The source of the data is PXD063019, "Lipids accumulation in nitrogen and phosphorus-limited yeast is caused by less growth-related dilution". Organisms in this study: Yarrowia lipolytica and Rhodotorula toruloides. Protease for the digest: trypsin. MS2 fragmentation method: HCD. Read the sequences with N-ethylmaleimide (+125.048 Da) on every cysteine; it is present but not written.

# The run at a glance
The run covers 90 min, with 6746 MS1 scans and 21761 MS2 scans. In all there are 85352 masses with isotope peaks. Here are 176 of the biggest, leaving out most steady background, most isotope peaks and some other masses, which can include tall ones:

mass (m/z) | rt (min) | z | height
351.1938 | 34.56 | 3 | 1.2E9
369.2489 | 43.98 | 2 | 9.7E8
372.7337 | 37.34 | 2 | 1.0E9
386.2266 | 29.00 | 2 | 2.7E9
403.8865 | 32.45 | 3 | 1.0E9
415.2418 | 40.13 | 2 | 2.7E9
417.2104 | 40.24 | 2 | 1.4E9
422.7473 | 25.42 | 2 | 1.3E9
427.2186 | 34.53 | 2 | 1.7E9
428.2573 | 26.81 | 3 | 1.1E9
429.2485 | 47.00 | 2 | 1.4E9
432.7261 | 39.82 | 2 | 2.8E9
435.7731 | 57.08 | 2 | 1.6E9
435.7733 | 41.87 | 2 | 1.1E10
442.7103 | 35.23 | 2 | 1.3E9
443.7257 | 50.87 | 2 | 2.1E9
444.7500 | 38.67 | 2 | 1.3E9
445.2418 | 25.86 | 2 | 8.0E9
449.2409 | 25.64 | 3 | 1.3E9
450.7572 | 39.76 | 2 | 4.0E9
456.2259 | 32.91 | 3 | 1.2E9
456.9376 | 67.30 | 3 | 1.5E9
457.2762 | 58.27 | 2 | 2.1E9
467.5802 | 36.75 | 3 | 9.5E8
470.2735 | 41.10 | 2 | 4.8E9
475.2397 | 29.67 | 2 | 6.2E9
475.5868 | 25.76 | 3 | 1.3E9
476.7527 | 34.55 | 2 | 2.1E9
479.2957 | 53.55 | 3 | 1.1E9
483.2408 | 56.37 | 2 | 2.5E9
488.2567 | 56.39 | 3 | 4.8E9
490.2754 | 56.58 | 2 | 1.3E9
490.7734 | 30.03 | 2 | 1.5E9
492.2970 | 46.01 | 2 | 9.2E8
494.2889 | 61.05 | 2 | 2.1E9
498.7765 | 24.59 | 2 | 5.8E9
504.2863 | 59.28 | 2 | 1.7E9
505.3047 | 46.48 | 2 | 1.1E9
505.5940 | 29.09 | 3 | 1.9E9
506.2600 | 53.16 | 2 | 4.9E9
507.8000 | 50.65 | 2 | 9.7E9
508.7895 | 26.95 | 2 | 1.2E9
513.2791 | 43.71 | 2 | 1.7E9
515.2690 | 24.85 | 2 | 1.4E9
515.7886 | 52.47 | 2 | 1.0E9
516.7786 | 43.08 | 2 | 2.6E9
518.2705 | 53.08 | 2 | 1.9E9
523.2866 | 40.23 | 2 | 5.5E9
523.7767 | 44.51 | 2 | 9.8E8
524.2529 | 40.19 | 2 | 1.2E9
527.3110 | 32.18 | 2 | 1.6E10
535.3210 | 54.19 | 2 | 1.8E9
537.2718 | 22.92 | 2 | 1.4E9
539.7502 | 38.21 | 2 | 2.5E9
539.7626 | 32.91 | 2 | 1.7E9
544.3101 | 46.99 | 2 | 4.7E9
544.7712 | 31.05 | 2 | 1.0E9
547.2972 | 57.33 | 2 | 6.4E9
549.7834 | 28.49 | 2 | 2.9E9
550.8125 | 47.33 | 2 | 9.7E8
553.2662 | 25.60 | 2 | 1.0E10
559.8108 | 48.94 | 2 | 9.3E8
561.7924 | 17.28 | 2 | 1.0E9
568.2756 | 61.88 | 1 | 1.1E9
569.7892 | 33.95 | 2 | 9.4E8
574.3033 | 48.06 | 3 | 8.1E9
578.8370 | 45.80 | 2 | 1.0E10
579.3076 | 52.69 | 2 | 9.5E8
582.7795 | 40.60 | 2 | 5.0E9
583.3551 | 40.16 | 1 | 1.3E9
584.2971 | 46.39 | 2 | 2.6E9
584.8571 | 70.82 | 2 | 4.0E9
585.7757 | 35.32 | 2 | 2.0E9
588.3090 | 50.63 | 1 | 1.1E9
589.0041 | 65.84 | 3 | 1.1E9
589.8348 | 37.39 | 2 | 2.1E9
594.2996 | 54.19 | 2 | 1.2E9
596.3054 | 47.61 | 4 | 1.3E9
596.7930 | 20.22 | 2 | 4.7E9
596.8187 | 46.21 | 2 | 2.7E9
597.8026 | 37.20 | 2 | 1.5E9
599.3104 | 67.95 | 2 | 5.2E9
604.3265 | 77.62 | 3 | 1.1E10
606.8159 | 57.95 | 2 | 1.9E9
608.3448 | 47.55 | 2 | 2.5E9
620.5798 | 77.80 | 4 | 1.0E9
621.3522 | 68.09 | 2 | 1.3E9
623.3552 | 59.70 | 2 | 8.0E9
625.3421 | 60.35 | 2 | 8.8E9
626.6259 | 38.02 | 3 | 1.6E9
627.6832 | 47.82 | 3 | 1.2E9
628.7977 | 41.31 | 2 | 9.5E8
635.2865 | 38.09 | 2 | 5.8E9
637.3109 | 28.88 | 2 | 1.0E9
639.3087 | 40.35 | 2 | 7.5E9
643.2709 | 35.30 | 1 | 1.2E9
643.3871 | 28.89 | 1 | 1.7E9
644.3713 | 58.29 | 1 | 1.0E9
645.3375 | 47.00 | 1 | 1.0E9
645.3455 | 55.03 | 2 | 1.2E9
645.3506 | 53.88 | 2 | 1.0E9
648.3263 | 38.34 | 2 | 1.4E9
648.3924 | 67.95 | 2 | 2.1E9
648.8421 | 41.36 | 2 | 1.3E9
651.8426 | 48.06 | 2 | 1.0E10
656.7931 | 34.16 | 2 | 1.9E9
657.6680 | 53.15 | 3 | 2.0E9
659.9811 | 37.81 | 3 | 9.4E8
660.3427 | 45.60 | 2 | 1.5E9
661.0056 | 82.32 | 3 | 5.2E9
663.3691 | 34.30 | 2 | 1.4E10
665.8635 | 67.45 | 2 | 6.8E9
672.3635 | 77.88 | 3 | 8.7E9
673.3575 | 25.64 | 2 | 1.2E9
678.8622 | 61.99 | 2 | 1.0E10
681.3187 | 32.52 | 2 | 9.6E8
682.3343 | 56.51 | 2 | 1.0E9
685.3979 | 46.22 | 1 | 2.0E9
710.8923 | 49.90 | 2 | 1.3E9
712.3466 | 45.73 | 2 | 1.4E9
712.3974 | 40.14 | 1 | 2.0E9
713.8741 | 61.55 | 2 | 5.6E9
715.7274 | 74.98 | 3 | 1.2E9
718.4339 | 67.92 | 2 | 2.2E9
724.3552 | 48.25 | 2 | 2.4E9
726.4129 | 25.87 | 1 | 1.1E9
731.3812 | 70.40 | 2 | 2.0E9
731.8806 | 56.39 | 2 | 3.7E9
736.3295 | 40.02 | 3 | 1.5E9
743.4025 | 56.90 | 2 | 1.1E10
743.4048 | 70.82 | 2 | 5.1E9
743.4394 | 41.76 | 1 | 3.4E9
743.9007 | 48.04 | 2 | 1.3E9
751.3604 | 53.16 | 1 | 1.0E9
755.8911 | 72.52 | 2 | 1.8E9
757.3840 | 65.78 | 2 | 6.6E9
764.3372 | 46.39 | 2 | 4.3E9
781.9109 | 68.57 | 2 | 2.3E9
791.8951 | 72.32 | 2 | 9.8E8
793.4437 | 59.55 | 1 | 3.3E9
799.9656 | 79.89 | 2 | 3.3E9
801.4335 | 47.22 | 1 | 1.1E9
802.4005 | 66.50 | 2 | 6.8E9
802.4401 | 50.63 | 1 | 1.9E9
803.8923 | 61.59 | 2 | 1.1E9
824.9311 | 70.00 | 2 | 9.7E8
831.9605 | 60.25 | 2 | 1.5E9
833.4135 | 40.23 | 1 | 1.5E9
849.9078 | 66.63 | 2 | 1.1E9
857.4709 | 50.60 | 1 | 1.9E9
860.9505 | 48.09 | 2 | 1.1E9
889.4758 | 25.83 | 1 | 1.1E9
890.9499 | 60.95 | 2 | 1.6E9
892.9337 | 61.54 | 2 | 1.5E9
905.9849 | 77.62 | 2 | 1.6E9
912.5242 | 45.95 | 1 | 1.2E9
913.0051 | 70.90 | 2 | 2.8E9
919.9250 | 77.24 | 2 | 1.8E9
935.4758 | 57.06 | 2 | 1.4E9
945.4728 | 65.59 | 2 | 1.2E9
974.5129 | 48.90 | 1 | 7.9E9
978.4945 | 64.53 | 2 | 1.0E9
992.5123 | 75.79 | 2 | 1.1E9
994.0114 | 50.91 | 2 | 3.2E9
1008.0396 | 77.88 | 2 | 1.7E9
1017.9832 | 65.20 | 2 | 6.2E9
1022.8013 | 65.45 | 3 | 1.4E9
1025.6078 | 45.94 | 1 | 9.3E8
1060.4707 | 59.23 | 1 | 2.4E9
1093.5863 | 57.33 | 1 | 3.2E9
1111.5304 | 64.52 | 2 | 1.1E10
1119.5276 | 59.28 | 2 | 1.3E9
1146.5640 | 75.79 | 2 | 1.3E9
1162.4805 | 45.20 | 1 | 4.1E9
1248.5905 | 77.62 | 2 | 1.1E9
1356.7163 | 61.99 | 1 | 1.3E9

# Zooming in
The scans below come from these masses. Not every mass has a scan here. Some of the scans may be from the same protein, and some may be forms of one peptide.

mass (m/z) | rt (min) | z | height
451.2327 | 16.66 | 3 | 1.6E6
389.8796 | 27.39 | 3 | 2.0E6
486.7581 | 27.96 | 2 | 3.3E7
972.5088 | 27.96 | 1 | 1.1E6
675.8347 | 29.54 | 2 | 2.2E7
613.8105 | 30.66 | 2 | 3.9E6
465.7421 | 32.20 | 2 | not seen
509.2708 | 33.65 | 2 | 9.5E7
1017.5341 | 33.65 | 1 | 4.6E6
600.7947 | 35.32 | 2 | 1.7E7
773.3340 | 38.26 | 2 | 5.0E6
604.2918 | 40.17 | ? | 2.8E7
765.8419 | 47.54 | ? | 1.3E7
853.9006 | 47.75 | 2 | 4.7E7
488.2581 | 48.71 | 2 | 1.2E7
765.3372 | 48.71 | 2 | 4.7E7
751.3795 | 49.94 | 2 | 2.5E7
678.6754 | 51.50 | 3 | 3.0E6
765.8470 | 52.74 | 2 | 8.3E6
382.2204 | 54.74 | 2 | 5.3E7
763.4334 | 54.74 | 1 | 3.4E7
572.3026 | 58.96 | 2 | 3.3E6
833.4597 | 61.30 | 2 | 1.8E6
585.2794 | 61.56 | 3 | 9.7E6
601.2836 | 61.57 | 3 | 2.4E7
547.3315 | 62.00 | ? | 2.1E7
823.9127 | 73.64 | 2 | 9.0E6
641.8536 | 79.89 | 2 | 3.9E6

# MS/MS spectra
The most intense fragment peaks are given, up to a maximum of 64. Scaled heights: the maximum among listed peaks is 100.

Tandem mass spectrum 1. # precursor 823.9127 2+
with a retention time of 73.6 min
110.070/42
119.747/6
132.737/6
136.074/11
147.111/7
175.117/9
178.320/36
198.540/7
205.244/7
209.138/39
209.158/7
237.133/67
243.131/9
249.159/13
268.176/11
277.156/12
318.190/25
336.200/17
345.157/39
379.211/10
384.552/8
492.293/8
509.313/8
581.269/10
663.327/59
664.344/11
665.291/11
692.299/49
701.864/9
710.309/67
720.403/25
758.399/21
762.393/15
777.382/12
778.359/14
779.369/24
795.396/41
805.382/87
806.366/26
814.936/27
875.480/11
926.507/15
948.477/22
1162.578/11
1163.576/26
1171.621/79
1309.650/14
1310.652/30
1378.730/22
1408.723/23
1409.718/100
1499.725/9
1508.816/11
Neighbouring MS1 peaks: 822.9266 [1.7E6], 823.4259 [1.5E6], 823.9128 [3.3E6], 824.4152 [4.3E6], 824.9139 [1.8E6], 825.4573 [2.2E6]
Explained peaks:
| m/z | ion |
|---|---|
| 136.07 | imm. Y |
| 175.12 | y1+ |
| 345.16 | b3+ |
| 663.33 | y5+ |
| 758.40 | y13++ |
| 762.39 | y6+ |
| 875.48 | y7+ |
| 1171.62 | y10+ |
| 1309.65 | b12+ |
Suggested sequence: MVNMPAQIVPPMYR
Est. probability: 99%

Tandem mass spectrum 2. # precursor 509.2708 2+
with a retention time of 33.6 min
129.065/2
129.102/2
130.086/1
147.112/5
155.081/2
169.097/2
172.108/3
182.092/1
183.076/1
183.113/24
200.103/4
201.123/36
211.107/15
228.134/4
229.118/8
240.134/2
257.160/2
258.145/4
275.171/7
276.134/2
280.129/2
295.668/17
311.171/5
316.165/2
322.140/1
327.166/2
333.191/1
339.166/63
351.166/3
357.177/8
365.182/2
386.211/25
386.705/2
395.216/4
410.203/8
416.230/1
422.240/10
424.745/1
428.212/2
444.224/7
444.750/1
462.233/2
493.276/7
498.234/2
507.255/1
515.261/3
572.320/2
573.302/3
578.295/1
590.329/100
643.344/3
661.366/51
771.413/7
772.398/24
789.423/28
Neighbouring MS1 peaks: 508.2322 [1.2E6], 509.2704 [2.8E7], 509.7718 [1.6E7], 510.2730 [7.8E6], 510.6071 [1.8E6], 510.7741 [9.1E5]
Explained peaks:
| m/z | ion |
|---|---|
| 129.10 | y1-H2O+ |
| 130.09 | y1-NH3+ |
| 147.11 | y1+ |
| 169.10 | AP internal |
| 172.11 | QA-CO internal |
| 200.10 | QA internal |
| 201.12 | a2+ |
| 211.11 | b2-H2O+ |
| 228.13 | VQ internal |
| 229.12 | b2+ |
| 240.13 | APA internal |
| 257.16 | y2-H2O+ |
| 258.15 | y2-NH3+ |
| 275.17 | y2+ |
| 276.13 | FQ internal |
| 295.67 | y5++ |
| 316.17 | PAF internal |
| 339.17 | b3-H2O+ |
| 357.18 | b3+ |
| 386.71 | y7-NH3++ |
| 395.22 | y7++ |
| 410.20 | b4-H2O+ |
| 422.24 | y3+ |
| 428.21 | b4+ |
| 444.22 | PAFQ internal |
| 444.75 | y8++ |
| 493.28 | y4+ |
| 507.26 | b5-H2O+ |
| 573.30 | y5-NH3+ |
| 578.30 | b6-H2O+ |
| 590.33 | y5+ |
| 661.37 | y6+ |
| 772.40 | y7-NH3+ |
| 789.42 | y7+ |
Suggested sequence: EVQAPAFQK
Est. probability: 99%

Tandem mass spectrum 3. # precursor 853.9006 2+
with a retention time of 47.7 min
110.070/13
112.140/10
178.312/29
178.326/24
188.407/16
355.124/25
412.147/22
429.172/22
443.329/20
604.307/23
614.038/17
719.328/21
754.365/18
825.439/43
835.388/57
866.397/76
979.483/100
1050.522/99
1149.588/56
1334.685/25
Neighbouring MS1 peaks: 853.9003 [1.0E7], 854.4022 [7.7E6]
Explained peaks:
| m/z | ion |
|---|---|
| 355.12 | b3-H2O+ |
| 412.15 | b4-H2O+ |
| 429.17 | NEGQ internal |
| 604.31 | y6+ |
| 719.33 | y7+ |
| 866.40 | y8+ |
| 979.48 | y9+ |
| 1050.52 | y10+ |
| 1149.59 | y11+ |
| 1334.69 | y13+ |
Suggested sequence: ENEGQVAIFDANNGTK
Est. probability: 90%

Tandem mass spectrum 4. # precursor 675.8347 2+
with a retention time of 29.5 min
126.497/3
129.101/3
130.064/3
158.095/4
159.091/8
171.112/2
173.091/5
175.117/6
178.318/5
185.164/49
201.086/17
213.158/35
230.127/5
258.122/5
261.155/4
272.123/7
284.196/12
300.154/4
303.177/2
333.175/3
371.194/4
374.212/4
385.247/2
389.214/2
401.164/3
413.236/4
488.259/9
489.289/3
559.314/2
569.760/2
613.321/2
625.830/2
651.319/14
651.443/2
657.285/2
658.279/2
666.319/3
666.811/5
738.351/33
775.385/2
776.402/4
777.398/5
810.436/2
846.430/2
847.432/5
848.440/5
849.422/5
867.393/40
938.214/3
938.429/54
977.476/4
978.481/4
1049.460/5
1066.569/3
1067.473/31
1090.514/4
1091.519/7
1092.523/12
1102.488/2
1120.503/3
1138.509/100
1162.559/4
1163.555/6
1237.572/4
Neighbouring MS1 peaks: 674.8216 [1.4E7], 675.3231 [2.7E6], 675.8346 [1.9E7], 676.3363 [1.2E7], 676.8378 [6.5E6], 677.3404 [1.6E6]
Explained peaks:
| m/z | ion |
|---|---|
| 158.10 | y1-NH3+ |
| 171.11 | VA internal |
| 173.09 | AE-CO internal |
| 175.12 | y1+ |
| 185.16 | a2+ |
| 201.09 | AE internal |
| 213.16 | b2+ |
| 272.12 | AEA internal |
| 284.20 | b3+ |
| 300.15 | VAE internal |
| 303.18 | y2+ |
| 371.19 | VAEA internal |
| 374.21 | y3+ |
| 385.25 | a4+ |
| 401.16 | AEAE internal |
| 413.24 | b4+ |
| 488.26 | y4+ |
| 569.76 | y10++ |
| 613.32 | b6+ |
| 651.32 | y5+ |
| 738.35 | y6+ |
| 867.39 | y7+ |
| 938.43 | y8+ |
| 1049.46 | y9-H2O+ |
| 1067.47 | y9+ |
| 1120.50 | y10-H2O+ |
| 1138.51 | y10+ |
| 1237.57 | y11+ |
Suggested sequence: LVAEAESYNAQR
Est. probability: 99%

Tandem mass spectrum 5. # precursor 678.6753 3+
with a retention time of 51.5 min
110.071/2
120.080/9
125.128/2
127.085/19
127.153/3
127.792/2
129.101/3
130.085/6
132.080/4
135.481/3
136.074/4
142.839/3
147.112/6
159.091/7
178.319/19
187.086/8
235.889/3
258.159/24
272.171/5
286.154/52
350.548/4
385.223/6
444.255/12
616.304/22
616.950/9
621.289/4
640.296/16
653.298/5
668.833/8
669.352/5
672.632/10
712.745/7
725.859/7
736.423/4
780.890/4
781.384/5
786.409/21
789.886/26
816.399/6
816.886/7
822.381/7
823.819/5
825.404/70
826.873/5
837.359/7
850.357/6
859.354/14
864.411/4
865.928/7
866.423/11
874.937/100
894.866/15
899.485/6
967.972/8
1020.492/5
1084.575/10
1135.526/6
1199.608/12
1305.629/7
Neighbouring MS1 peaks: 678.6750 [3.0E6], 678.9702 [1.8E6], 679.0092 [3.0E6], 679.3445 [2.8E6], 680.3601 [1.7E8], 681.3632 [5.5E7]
Explained peaks:
| m/z | ion |
|---|---|
| 110.07 | imm. H |
| 159.09 | imm. W |
| 258.16 | a2+ |
| 272.17 | y2+ |
| 286.15 | b2+ |
| 385.22 | b3+ |
| 444.26 | y4+ |
| 616.30 | y6+ |
| 668.83 | y13++ |
| 725.86 | y14++ |
| 786.41 | y8+ |
| 789.89 | y16++ |
| 816.40 | y17-H2O++ |
| 816.89 | y17-NH3++ |
| 825.40 | y17++ |
| 865.93 | y18-H2O++ |
| 866.42 | y18-NH3++ |
| 874.94 | y18++ |
| 899.49 | y9+ |
| 967.97 | y19++ |
| 1084.58 | y11+ |
| 1135.53 | b11+ |
| 1199.61 | y12+ |
| 1305.63 | b13+ |
Suggested sequence: VWVAGANHDGQLGLGDTAPR
Est. probability: 99%

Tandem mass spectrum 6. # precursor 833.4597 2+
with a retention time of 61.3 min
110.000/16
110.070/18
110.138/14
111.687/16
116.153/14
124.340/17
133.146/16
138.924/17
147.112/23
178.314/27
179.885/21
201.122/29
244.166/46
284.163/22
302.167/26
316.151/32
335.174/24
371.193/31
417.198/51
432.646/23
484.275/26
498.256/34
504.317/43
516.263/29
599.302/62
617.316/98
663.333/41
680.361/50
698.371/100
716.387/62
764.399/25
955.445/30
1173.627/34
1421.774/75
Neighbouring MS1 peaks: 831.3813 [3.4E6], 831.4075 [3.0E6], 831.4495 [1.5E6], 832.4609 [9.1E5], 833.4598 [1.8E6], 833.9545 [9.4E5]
Explained peaks: no ion series assigned
Suggested sequence: unassigned

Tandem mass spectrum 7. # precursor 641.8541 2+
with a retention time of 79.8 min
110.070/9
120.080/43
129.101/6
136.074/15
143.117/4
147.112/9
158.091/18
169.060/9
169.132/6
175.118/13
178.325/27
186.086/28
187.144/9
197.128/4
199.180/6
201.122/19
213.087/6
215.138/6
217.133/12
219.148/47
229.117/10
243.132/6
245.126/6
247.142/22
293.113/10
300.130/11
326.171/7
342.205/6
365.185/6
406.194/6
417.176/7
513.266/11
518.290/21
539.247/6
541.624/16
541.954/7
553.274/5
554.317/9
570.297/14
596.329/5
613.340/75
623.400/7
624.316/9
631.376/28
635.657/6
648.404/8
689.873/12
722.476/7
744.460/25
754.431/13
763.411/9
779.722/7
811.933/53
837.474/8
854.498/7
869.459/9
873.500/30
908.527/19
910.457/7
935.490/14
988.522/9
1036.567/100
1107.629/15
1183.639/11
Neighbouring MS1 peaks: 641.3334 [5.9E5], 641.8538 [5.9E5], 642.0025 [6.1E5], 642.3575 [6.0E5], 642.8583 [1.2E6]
Explained peaks:
| m/z | ion |
|---|---|
| 120.08 | imm. F |
| 136.07 | imm. Y |
| 158.09 | y1-NH3+ |
| 175.12 | y1+ |
| 219.15 | a2+ |
| 247.14 | b2+ |
| 406.19 | YEL internal |
| 518.29 | y4+ |
| 539.25 | b4+ |
| 631.38 | y5+ |
| 744.46 | y6+ |
| 873.50 | y7+ |
| 1036.57 | y8+ |
| 1183.64 | y9+ |
Suggested sequence: VFYELITLER
Est. probability: 90%
Other possibilities: VFYELLTLER [5%]

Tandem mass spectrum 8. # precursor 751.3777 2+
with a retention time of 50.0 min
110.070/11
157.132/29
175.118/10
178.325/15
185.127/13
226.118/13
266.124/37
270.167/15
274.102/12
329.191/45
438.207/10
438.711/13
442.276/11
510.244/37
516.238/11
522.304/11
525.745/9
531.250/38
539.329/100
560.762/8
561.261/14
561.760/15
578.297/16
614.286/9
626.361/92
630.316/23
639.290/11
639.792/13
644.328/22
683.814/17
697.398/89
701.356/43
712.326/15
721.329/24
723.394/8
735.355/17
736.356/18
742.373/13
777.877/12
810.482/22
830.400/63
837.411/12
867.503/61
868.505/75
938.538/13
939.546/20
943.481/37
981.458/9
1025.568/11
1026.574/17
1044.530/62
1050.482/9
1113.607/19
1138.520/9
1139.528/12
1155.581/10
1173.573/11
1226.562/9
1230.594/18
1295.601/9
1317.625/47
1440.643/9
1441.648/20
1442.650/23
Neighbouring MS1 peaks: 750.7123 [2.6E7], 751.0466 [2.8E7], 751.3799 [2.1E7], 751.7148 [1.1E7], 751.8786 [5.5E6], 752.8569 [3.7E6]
Explained peaks:
| m/z | ion |
|---|---|
| 157.13 | a2+ |
| 175.12 | y1+ |
| 185.13 | b2+ |
| 274.10 | SGE internal |
| 329.19 | y3+ |
| 531.25 | y5+ |
| 630.32 | y6+ |
| 701.36 | y7+ |
| 742.37 | parent-H2O++ |
| 830.40 | y8+ |
| 943.48 | y9+ |
| 1044.53 | y10+ |
| 1155.58 | y11-H2O+ |
| 1173.57 | b12+ |
| 1230.59 | b13+ |
| 1317.63 | y13+ |
Suggested sequence: ALSGETLEAVSDGPR
Est. probability: 75%
Other possibilities: ALSGETLEVASDGPR [20%]

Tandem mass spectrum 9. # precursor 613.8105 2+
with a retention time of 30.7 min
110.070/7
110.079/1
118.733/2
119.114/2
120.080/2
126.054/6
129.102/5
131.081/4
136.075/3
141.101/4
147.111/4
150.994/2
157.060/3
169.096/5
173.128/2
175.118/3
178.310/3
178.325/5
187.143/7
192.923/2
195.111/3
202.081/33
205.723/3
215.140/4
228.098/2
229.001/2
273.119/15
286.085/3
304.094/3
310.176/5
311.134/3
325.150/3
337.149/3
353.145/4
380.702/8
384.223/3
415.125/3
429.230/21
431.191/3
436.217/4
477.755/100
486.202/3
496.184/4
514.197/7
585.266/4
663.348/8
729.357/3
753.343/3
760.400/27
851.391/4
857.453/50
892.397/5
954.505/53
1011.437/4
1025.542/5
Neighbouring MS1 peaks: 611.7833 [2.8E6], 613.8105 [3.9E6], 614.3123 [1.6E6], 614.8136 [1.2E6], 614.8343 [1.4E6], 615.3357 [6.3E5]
Explained peaks: no ion series assigned
Suggested sequence: no peptide assigned

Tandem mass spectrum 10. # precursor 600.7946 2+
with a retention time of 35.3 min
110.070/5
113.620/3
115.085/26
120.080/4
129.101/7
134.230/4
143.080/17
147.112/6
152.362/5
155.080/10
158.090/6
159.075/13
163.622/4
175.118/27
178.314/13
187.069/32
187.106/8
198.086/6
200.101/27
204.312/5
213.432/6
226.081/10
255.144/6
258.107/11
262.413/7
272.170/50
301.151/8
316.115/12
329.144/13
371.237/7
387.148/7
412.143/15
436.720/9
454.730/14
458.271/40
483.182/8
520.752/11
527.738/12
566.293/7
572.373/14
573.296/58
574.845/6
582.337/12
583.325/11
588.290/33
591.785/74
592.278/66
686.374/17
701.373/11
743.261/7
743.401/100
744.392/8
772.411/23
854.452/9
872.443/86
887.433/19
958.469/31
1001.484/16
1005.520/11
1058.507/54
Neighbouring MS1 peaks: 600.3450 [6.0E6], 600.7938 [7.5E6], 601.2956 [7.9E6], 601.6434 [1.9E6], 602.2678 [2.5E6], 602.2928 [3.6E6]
Explained peaks:
| m/z | ion |
|---|---|
| 115.09 | a2+ |
| 143.08 | b2+ |
| 158.09 | y1-NH3+ |
| 159.08 | GE-CO internal |
| 175.12 | y1+ |
| 187.07 | GE internal |
| 187.11 | SV internal |
| 200.10 | b3+ |
| 255.14 | y2-NH3+ |
| 258.11 | AGE internal |
| 272.17 | y2+ |
| 301.15 | a4+ |
| 316.12 | GEE internal |
| 329.14 | b4+ |
| 371.24 | y3+ |
| 387.15 | AGEE internal |
| 436.72 | y8++ |
| 458.27 | y4+ |
| 520.75 | y10-H2O++ |
| 573.30 | y5+ |
| 591.79 | parent-H2O++ |
| 592.28 | parent-NH3++ |
| 686.37 | y6+ |
| 743.40 | y7+ |
| 872.44 | y8+ |
| 1001.48 | y9+ |
| 1058.51 | y10+ |
Suggested sequence: AAGEEGLDSVPR
Est. probability: 99%

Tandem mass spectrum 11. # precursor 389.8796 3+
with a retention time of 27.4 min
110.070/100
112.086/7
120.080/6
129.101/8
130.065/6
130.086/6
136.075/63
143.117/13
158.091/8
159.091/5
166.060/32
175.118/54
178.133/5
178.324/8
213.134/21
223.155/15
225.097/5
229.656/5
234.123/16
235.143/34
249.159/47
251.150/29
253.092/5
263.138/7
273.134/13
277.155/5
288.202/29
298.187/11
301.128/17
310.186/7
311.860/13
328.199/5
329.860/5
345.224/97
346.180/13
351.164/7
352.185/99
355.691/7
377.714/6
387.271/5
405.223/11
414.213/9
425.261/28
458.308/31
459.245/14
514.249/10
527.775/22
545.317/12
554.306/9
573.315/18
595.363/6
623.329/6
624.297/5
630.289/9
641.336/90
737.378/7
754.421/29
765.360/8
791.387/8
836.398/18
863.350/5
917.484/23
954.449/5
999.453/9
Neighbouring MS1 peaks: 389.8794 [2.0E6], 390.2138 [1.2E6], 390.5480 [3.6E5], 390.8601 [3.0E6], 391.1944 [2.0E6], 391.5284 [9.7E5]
Explained peaks:
| m/z | ion |
|---|---|
| 110.07 | imm. H |
| 112.09 | imm. R-NH3 |
| 136.08 | imm. Y |
| 158.09 | y1-NH3+ |
| 175.12 | y1+ |
| 213.13 | y3++ |
| 223.16 | a2+ |
| 249.16 | YI-CO internal |
| 251.15 | b2+ |
| 273.13 | HY-CO internal |
| 277.16 | YI internal |
| 288.20 | y2+ |
| 301.13 | HY internal |
| 352.19 | y8+++ |
| 377.71 | y6++ |
| 414.21 | b3+ |
| 425.26 | y3+ |
| 459.25 | y7++ |
| 527.78 | y8++ |
| 554.31 | y4+ |
| 623.33 | y5-H2O+ |
| 641.34 | y5+ |
| 754.42 | y6+ |
| 917.48 | y7+ |
Suggested sequence: IHYISEHIR
Est. probability: 99%

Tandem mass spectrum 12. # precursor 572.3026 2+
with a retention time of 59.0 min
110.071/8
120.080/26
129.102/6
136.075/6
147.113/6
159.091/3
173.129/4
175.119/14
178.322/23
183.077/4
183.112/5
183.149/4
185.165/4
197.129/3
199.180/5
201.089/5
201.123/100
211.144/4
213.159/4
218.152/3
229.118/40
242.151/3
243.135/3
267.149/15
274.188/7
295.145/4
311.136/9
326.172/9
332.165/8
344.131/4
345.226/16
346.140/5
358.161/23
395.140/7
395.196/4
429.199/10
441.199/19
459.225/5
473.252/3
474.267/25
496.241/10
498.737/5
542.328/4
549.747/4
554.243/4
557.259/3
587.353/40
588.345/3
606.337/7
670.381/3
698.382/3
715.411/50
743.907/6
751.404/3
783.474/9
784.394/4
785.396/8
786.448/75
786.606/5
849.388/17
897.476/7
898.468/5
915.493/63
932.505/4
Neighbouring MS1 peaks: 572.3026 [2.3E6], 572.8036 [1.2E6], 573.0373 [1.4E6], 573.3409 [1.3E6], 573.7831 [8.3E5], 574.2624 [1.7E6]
Explained peaks:
| m/z | ion |
|---|---|
| 175.12 | y1+ |
| 183.08 | EA-H2O internal |
| 201.09 | EA internal |
| 201.12 | a2+ |
| 229.12 | b2+ |
| 242.15 | QL internal |
| 243.14 | LE internal |
| 274.19 | y2+ |
| 345.23 | y3+ |
| 358.16 | b3+ |
| 429.20 | b4+ |
| 474.27 | y4+ |
| 557.26 | b5+ |
| 587.35 | y5+ |
| 698.38 | y6-NH3+ |
| 715.41 | y6+ |
| 786.45 | y7+ |
| 897.48 | y8-H2O+ |
| 898.47 | y8-NH3+ |
| 915.49 | y8+ |
Suggested sequence: DLEAQLEAVR
Est. probability: 99%

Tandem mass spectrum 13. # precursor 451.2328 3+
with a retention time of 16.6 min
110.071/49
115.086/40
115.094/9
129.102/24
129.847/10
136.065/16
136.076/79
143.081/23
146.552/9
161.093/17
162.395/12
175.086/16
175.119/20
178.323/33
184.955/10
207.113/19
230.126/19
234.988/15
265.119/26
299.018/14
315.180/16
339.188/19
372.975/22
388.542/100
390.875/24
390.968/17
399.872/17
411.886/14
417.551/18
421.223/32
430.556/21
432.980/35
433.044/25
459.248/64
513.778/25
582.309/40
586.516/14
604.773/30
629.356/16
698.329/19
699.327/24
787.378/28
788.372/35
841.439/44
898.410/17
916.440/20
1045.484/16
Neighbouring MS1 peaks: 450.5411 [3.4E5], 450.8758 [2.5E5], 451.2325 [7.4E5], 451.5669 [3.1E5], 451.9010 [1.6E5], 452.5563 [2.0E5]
Explained peaks:
| m/z | ion |
|---|---|
| 110.07 | imm. H |
| 161.09 | a2+ |
| 175.12 | y1+ |
| 230.13 | y3++ |
| 315.18 | y5++ |
| 388.54 | y10+++ |
| 417.55 | y11+++ |
| 421.22 | y7++ |
| 459.25 | y3+ |
| 513.78 | y9++ |
| 582.31 | y10++ |
| 629.36 | y5+ |
| 841.44 | y7+ |
Suggested sequence: TSHGKPDAVHFR
Est. probability: 99%

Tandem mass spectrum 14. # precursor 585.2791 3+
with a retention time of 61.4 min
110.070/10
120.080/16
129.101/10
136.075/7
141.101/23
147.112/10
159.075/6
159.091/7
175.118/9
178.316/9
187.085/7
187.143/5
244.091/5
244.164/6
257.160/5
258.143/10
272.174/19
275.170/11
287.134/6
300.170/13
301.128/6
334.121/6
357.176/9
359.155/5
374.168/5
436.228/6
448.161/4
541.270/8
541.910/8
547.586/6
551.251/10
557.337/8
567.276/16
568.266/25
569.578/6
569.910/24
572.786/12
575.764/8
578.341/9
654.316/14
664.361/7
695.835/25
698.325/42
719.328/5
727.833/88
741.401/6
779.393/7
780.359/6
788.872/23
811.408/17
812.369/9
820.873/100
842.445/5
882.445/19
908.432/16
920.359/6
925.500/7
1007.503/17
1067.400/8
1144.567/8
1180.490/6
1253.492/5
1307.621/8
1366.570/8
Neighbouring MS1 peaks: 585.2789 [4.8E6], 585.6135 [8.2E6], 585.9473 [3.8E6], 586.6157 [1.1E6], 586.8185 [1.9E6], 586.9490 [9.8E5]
Explained peaks:
| m/z | ion |
|---|---|
| 110.07 | imm. H |
| 120.08 | imm. F |
| 129.10 | y1-H2O+ |
| 136.08 | imm. Y |
| 147.11 | y1+ |
| 159.09 | imm. W |
| 257.16 | y2-H2O+ |
| 258.14 | y2-NH3+ |
| 272.17 | a2+ |
| 275.17 | y2+ |
| 300.17 | b2+ |
| 301.13 | YH internal |
| 334.12 | WM[Oxidation] internal |
| 374.17 | b5++ |
| 448.16 | M[Oxidation]YH internal |
| 547.59 | y12+++ |
| 572.79 | y9++ |
| 654.32 | y10++ |
| 664.36 | y5+ |
| 695.84 | y11-CH4SO++ |
| 719.33 | y11-NH3++ |
| 727.83 | y11++ |
| 779.39 | y6+ |
| 788.87 | y12-CH4SO++ |
| 812.37 | y12-NH3++ |
| 820.87 | y12++ |
| 908.43 | y7+ |
| 1007.50 | y8+ |
| 1144.57 | y9+ |
| 1307.62 | y10+ |
| 1366.57 | b10+ |
Suggested sequence: LWM[Oxidation]YHVEDEFIQK
Est. probability: 99%

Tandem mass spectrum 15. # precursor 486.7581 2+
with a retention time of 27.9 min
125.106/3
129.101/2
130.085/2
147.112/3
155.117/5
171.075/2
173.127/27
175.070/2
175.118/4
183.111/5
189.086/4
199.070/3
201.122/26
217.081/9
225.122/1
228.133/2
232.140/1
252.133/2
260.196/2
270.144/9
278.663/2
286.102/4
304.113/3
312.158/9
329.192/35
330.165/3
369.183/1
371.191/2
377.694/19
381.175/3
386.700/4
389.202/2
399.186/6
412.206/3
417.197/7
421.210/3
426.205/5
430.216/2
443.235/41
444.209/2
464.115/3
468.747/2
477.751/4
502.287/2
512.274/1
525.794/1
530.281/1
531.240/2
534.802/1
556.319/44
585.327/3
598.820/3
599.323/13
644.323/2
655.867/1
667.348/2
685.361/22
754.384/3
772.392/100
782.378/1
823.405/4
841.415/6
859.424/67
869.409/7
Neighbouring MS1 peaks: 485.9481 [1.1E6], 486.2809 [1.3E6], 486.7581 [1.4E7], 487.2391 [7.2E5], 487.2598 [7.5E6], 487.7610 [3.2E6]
Explained peaks:
| m/z | ion |
|---|---|
| 173.13 | a2+ |
| 175.07 | SS internal |
| 175.12 | y1+ |
| 183.11 | b2-H2O+ |
| 189.09 | SE-CO internal |
| 199.07 | SE-H2O internal |
| 201.12 | b2+ |
| 217.08 | SE internal |
| 228.13 | LN internal |
| 232.14 | y2+ |
| 270.14 | b3-H2O+ |
| 278.66 | y5++ |
| 286.10 | SSE-H2O internal |
| 304.11 | SSE internal |
| 329.19 | y3+ |
| 330.17 | SEL internal |
| 377.69 | y7-H2O++ |
| 386.70 | y7++ |
| 389.20 | a4+ |
| 399.19 | b4-H2O+ |
| 417.20 | b4+ |
| 421.21 | y8-H2O++ |
| 426.21 | y4-NH3+ |
| 430.22 | y8++ |
| 443.24 | y4+ |
| 444.21 | SELN internal |
| 477.75 | parent-H2O++ |
| 502.29 | a5+ |
| 512.27 | b5-H2O+ |
| 530.28 | b5+ |
| 556.32 | y5+ |
| 644.32 | b6+ |
| 667.35 | y6-H2O+ |
| 685.36 | y6+ |
| 754.38 | y7-H2O+ |
| 772.39 | y7+ |
| 841.42 | y8-H2O+ |
| 859.42 | y8+ |
Suggested sequence: LSSELNPGR
Est. probability: 99%

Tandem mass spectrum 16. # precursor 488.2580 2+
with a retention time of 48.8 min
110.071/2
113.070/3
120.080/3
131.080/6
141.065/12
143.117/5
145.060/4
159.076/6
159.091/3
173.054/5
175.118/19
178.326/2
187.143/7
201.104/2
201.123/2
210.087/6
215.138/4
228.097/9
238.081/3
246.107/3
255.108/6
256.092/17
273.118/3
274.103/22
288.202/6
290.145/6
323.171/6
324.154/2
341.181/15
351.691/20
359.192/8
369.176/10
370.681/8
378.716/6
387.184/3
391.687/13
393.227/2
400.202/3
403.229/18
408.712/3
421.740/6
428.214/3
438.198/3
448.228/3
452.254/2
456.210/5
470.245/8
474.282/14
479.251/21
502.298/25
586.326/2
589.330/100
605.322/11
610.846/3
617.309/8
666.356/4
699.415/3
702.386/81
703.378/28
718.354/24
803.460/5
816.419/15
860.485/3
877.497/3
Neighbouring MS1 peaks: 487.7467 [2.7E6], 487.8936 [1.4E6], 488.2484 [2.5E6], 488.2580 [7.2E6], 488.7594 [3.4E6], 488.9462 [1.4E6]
Explained peaks:
| m/z | ion |
|---|---|
| 131.08 | GT-CO internal |
| 141.07 | GT-H2O internal |
| 145.06 | a2+ |
| 159.08 | GT internal |
| 173.05 | b2+ |
| 175.12 | y1+ |
| 187.14 | TL-CO internal |
| 201.12 | LS internal |
| 215.14 | TL internal |
| 246.11 | a3+ |
| 256.09 | b3-H2O+ |
| 273.12 | y2-NH3+ |
| 274.10 | b3+ |
| 290.15 | y2+ |
| 359.19 | a4+ |
| 369.18 | b4-H2O+ |
| 387.18 | b4+ |
| 393.23 | y7-H2O++ |
| 403.23 | y3+ |
| 421.74 | y8-H2O++ |
| 456.21 | b5-H2O+ |
| 479.25 | parent-H2O++ |
| 502.30 | y4+ |
| 589.33 | y5+ |
| 803.46 | y7+ |
| 860.49 | y8+ |
Suggested sequence: DGTLSVIDR
Est. probability: 99%

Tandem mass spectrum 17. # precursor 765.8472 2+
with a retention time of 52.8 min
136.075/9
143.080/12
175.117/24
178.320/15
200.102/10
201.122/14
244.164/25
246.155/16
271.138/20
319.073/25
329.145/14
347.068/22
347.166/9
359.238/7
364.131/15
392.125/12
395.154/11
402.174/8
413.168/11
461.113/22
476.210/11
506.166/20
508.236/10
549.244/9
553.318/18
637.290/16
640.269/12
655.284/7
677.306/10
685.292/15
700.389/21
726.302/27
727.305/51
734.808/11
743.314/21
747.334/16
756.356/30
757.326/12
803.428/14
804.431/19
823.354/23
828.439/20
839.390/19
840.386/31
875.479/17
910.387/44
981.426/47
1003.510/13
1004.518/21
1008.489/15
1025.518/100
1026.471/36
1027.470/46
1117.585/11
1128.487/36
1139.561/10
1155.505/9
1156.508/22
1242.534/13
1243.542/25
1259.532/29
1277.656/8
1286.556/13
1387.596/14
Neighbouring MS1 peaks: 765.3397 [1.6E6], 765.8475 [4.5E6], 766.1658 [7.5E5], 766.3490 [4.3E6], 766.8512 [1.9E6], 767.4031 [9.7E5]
Explained peaks:
| m/z | ion |
|---|---|
| 143.08 | b2+ |
| 175.12 | y1+ |
| 271.14 | b3+ |
| 402.17 | b4+ |
| 549.24 | b5+ |
| 637.29 | y5+ |
| 685.29 | y12-H2O++ |
| 823.35 | y7+ |
| 910.39 | y8+ |
| 981.43 | y9+ |
| 1128.49 | y10+ |
| 1259.53 | y11+ |
| 1387.60 | y12+ |
Suggested sequence: AAQMFASGEGEFER selected as M+1
Est. probability: 90%

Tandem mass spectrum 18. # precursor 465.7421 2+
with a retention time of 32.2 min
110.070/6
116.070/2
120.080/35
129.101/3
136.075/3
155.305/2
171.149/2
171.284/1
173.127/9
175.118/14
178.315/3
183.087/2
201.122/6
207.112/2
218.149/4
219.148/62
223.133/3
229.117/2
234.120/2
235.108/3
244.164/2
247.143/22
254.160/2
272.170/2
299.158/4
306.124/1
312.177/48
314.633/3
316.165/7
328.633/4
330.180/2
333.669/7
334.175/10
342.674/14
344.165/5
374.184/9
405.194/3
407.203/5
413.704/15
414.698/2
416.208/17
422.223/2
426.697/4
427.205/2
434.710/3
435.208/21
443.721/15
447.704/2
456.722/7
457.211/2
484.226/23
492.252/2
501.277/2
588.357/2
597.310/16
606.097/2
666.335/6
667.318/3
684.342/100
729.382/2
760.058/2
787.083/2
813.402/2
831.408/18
Explained peaks:
| m/z | ion |
|---|---|
| 110.07 | imm. H |
| 120.08 | imm. F |
| 173.13 | SL-CO internal |
| 175.12 | y1+ |
| 201.12 | SL internal |
| 207.11 | FS-CO internal |
| 219.15 | a2+ |
| 235.11 | FS internal |
| 247.14 | b2+ |
| 299.16 | y5++ |
| 312.18 | y2+ |
| 316.17 | b3-H2O+ |
| 333.67 | y6-H2O++ |
| 334.18 | b3+ |
| 342.67 | y6++ |
| 407.20 | y7-H2O++ |
| 416.21 | y7++ |
| 427.21 | y3+ |
| 484.23 | y4+ |
| 597.31 | y5+ |
| 666.34 | y6-H2O+ |
| 667.32 | y6-NH3+ |
| 684.34 | y6+ |
| 813.40 | y7-H2O+ |
| 831.41 | y7+ |
Suggested sequence: VFSLGDHR
Est. probability: 99%

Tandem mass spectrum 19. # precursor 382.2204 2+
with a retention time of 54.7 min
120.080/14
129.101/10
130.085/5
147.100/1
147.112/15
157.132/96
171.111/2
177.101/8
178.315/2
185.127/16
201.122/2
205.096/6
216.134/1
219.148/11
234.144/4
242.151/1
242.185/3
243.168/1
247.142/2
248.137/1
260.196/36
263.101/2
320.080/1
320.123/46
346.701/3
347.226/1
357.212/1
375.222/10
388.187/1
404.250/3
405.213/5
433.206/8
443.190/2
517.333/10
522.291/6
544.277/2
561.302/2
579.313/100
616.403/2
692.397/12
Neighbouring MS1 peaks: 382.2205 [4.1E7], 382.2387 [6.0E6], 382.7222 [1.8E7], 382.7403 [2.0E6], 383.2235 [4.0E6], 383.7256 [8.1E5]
Explained peaks:
| m/z | ion |
|---|---|
| 120.08 | imm. F |
| 129.10 | y1-H2O+ |
| 130.09 | y1-NH3+ |
| 147.11 | y1+ |
| 157.13 | a2+ |
| 171.11 | LG internal |
| 177.10 | GF-CO internal |
| 185.13 | b2+ |
| 205.10 | GF internal |
| 242.15 | b3+ |
| 242.19 | y2-H2O+ |
| 243.17 | y2-NH3+ |
| 260.20 | y2+ |
| 263.10 | FD internal |
| 320.12 | GFD internal |
| 346.70 | y6++ |
| 357.21 | y3-H2O+ |
| 375.22 | y3+ |
| 433.21 | LGFD internal |
| 522.29 | y4+ |
| 561.30 | y5-H2O+ |
| 579.31 | y5+ |
| 692.40 | y6+ |
Suggested sequence: ALGFDLK
Est. probability: 99%

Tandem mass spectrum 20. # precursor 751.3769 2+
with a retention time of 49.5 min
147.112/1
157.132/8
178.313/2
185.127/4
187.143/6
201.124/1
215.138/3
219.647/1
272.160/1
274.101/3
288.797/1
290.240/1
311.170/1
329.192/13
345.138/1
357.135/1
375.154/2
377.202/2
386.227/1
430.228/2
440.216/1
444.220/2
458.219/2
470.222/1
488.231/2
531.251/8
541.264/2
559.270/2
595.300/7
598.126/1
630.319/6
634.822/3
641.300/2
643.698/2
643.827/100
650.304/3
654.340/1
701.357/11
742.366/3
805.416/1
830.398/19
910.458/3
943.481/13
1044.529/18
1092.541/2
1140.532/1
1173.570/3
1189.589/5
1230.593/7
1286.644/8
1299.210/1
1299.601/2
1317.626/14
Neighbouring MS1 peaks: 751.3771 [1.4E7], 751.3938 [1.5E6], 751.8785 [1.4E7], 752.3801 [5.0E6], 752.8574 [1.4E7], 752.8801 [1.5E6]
Explained peaks:
| m/z | ion |
|---|---|
| 157.13 | a2+ |
| 185.13 | b2+ |
| 187.14 | TL-CO internal |
| 201.12 | LS internal |
| 215.14 | TL internal |
| 272.16 | b3+ |
| 274.10 | SGE internal |
| 311.17 | b4-H2O+ |
| 329.19 | y3+ |
| 430.23 | a5+ |
| 440.22 | b5-H2O+ |
| 444.22 | y4+ |
| 458.22 | b5+ |
| 531.25 | y5+ |
| 541.26 | b6-H2O+ |
| 559.27 | b6+ |
| 630.32 | y6+ |
| 654.34 | b7-H2O+ |
| 701.36 | y7+ |
| 742.37 | parent-H2O++ |
| 830.40 | y8+ |
| 943.48 | y9+ |
| 1044.53 | y10+ |
| 1173.57 | b12+ |
| 1317.63 | y13+ |
Suggested sequence: ALSGETLEAVSDGPR
Est. probability: 98%

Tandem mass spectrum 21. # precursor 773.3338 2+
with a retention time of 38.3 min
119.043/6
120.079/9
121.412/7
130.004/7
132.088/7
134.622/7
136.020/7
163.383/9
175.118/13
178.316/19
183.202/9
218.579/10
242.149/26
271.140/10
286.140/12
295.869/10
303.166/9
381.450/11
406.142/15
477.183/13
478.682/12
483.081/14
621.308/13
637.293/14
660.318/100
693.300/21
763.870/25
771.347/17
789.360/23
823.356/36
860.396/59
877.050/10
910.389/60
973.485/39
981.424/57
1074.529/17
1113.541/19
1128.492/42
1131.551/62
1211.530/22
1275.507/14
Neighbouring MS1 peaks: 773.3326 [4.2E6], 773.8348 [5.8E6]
Explained peaks:
| m/z | ion |
|---|---|
| 120.08 | imm. F |
| 175.12 | y1+ |
| 271.14 | b3+ |
| 637.29 | y5+ |
| 823.36 | y7+ |
| 910.39 | y8+ |
| 981.42 | y9+ |
| 1128.49 | y10+ |
| 1211.53 | y11-CH4SO+ |
Suggested sequence: AAQM[Oxidation]FASGEGEFER
Est. probability: 99%

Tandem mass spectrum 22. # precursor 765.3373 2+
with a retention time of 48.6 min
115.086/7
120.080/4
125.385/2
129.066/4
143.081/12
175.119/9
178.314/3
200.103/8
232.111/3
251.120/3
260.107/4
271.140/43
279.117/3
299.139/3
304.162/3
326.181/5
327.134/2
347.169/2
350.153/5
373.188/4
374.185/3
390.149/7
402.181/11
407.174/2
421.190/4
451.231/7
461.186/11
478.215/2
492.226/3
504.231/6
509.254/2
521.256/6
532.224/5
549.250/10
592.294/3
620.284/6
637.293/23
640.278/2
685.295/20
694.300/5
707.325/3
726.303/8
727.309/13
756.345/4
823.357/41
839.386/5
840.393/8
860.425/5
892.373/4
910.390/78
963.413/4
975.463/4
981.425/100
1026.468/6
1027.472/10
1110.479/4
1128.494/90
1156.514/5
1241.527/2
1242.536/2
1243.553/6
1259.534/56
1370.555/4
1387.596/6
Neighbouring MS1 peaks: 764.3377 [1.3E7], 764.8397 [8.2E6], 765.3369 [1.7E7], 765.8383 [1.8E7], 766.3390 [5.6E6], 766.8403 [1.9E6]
Against scan 21, the neutral mass is about 15.99 Da lighter. The peaks in common include scan 21's b3+, y1+, y5+, y7+, y8+, y9+ and y10+.
Explained peaks:
| m/z | ion |
|---|---|
| 115.09 | a2+ |
| 120.08 | imm. F |
| 143.08 | b2+ |
| 175.12 | y1+ |
| 232.11 | QM-CO internal |
| 251.12 | MF-CO internal |
| 260.11 | QM internal |
| 271.14 | b3+ |
| 279.12 | MF internal |
| 304.16 | y2+ |
| 350.15 | MFA internal |
| 374.19 | a4+ |
| 402.18 | b4+ |
| 407.17 | QMF internal |
| 451.23 | y3+ |
| 521.26 | a5+ |
| 532.22 | b5-NH3+ |
| 549.25 | b5+ |
| 592.29 | a6+ |
| 620.28 | b6+ |
| 637.29 | y5+ |
| 685.30 | y12-H2O++ |
| 694.30 | y12++ |
| 823.36 | y7+ |
| 892.37 | y8-H2O+ |
| 910.39 | y8+ |
| 963.41 | y9-H2O+ |
| 981.43 | y9+ |
| 1110.48 | y10-H2O+ |
| 1128.49 | y10+ |
| 1241.53 | y11-H2O+ |
| 1242.54 | y11-H2O+ M+1 |
| 1259.53 | y11+ |
| 1370.56 | y12-NH3+ |
| 1387.60 | y12+ |
Suggested sequence: AAQMFASGEGEFER
Est. probability: 99%
Likely interfering peptide: AAGSSEWISYEGDR (2+, m/z 764.34): b3+ 200.10, y3+ 347.17, y6+ 726.30, y7+ 839.39

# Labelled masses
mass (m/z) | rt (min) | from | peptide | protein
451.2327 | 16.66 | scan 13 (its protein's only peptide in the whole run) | TSHGKPDAVHFR | RHTO0S20e00320g1_1 (A0A061BNT3) (rests on one peptide)
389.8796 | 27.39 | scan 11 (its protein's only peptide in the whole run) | IHYISEHIR | proteasome endopeptidase complex (A0A2T0A456) (rests on one peptide)
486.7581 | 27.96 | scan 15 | LSSELNPGR | RHTO0S31e00276g1_1 (A0A061BIB8)
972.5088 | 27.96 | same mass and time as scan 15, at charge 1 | LSSELNPGR | RHTO0S31e00276g1_1 (A0A061BIB8)
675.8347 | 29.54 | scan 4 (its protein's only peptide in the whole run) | LVAEAESYNAQR | FGENESH: predicted gene_2.412 protein (A0A0K3C9R3) (rests on one peptide)
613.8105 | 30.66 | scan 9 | unknown | -
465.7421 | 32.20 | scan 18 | VFSLGDHR | FGENESH: predicted gene_8.50 protein (A0A0K3CF58)
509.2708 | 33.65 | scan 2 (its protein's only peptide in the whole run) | EVQAPAFQK | Serine/threonine-protein phosphatase (A0A061B287) (rests on one peptide)
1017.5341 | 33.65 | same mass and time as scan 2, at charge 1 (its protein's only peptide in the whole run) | EVQAPAFQK | Serine/threonine-protein phosphatase (A0A061B287) (rests on one peptide)
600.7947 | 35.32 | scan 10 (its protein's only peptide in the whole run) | AAGEEGLDSVPR | Golgi apparatus membrane protein TVP38 (A0A0K3C8S1) (rests on one peptide)
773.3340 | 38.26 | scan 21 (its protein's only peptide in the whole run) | AAQM[Oxidation]FASGEGEFER | Uncharacterized protein (A0A511K7Y4) (rests on one peptide)
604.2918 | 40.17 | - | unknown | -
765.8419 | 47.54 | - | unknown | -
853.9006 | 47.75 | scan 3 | ENEGQVAIFDANNGTK | FGENESH: predicted gene_8.50 protein (A0A0K3CF58)
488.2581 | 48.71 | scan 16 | DGTLSVIDR | FGENESH: predicted gene_8.50 protein (A0A0K3CF58)
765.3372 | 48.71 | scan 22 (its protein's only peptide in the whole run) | AAQMFASGEGEFER | Uncharacterized protein (A0A511K7Y4) (rests on one peptide)
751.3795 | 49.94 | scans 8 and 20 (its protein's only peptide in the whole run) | ALSGETLEAVSDGPR | FGENESH: predicted gene_5.233 protein (A0A0K3CE26) (rests on one peptide)
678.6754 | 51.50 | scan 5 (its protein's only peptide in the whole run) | VWVAGANHDGQLGLGDTAPR | Regulator of chromosome condensation, RCC1 (A0A0K3CBQ5) (rests on one peptide)
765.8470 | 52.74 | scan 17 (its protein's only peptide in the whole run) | AAQMFASGEGEFER selected as M+1 | Uncharacterized protein (A0A511K7Y4) (rests on one peptide)
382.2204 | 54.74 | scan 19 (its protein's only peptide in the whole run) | ALGFDLK | FGENESH: predicted gene_1.449 protein (A0A0K3C6W9) (rests on one peptide)
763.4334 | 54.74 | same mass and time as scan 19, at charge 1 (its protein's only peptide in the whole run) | ALGFDLK | FGENESH: predicted gene_1.449 protein (A0A0K3C6W9) (rests on one peptide)
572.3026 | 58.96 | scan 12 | DLEAQLEAVR | FGENESH: predicted gene_8.50 protein (A0A0K3CF58)
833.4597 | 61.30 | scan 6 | unknown | -
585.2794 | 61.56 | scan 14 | LWM[Oxidation]YHVEDEFIQK | BY PROTMAP: gi|472587423|gb|EMS24922.1| protein bcp1 [Rhodosporidium toruloides NP11] gi|647401355|emb|CDR47529.1| RHTO0S14e04918g1_1 [Rhodosporidium toruloides] (A0A0K3CAV2)
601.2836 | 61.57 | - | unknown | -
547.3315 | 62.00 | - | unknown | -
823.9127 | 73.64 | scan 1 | MVNMPAQIVPPMYR | BY PROTMAP: gi|472587423|gb|EMS24922.1| protein bcp1 [Rhodosporidium toruloides NP11] gi|647401355|emb|CDR47529.1| RHTO0S14e04918g1_1 [Rhodosporidium toruloides] (A0A0K3CAV2)
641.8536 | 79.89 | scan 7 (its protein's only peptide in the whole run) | VFYELITLER | Transcription factor (A0A511KKK8) (rests on one peptide)

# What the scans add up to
- Scans 1 and 14: 2 peptides of BY PROTMAP: gi|472587423|gb|EMS24922.1| protein bcp1 [Rhodosporidium toruloides NP11] gi|647401355|emb|CDR47529.1| RHTO0S14e04918g1_1 [Rhodosporidium toruloides] (FGENESH: predicted gene_2.700, A0A0K3CAV2). These scans cover residues 184-197 and 274-286 of its 341 residues.
- Scans 3, 12, 16 and 18: 4 peptides of FGENESH: predicted gene_8.50 protein (FGENESH: predicted gene_8.50, A0A0K3CF58). These scans cover residues 632-640, 984-993, 1198-1205 and 1250-1265 of its 1583 residues.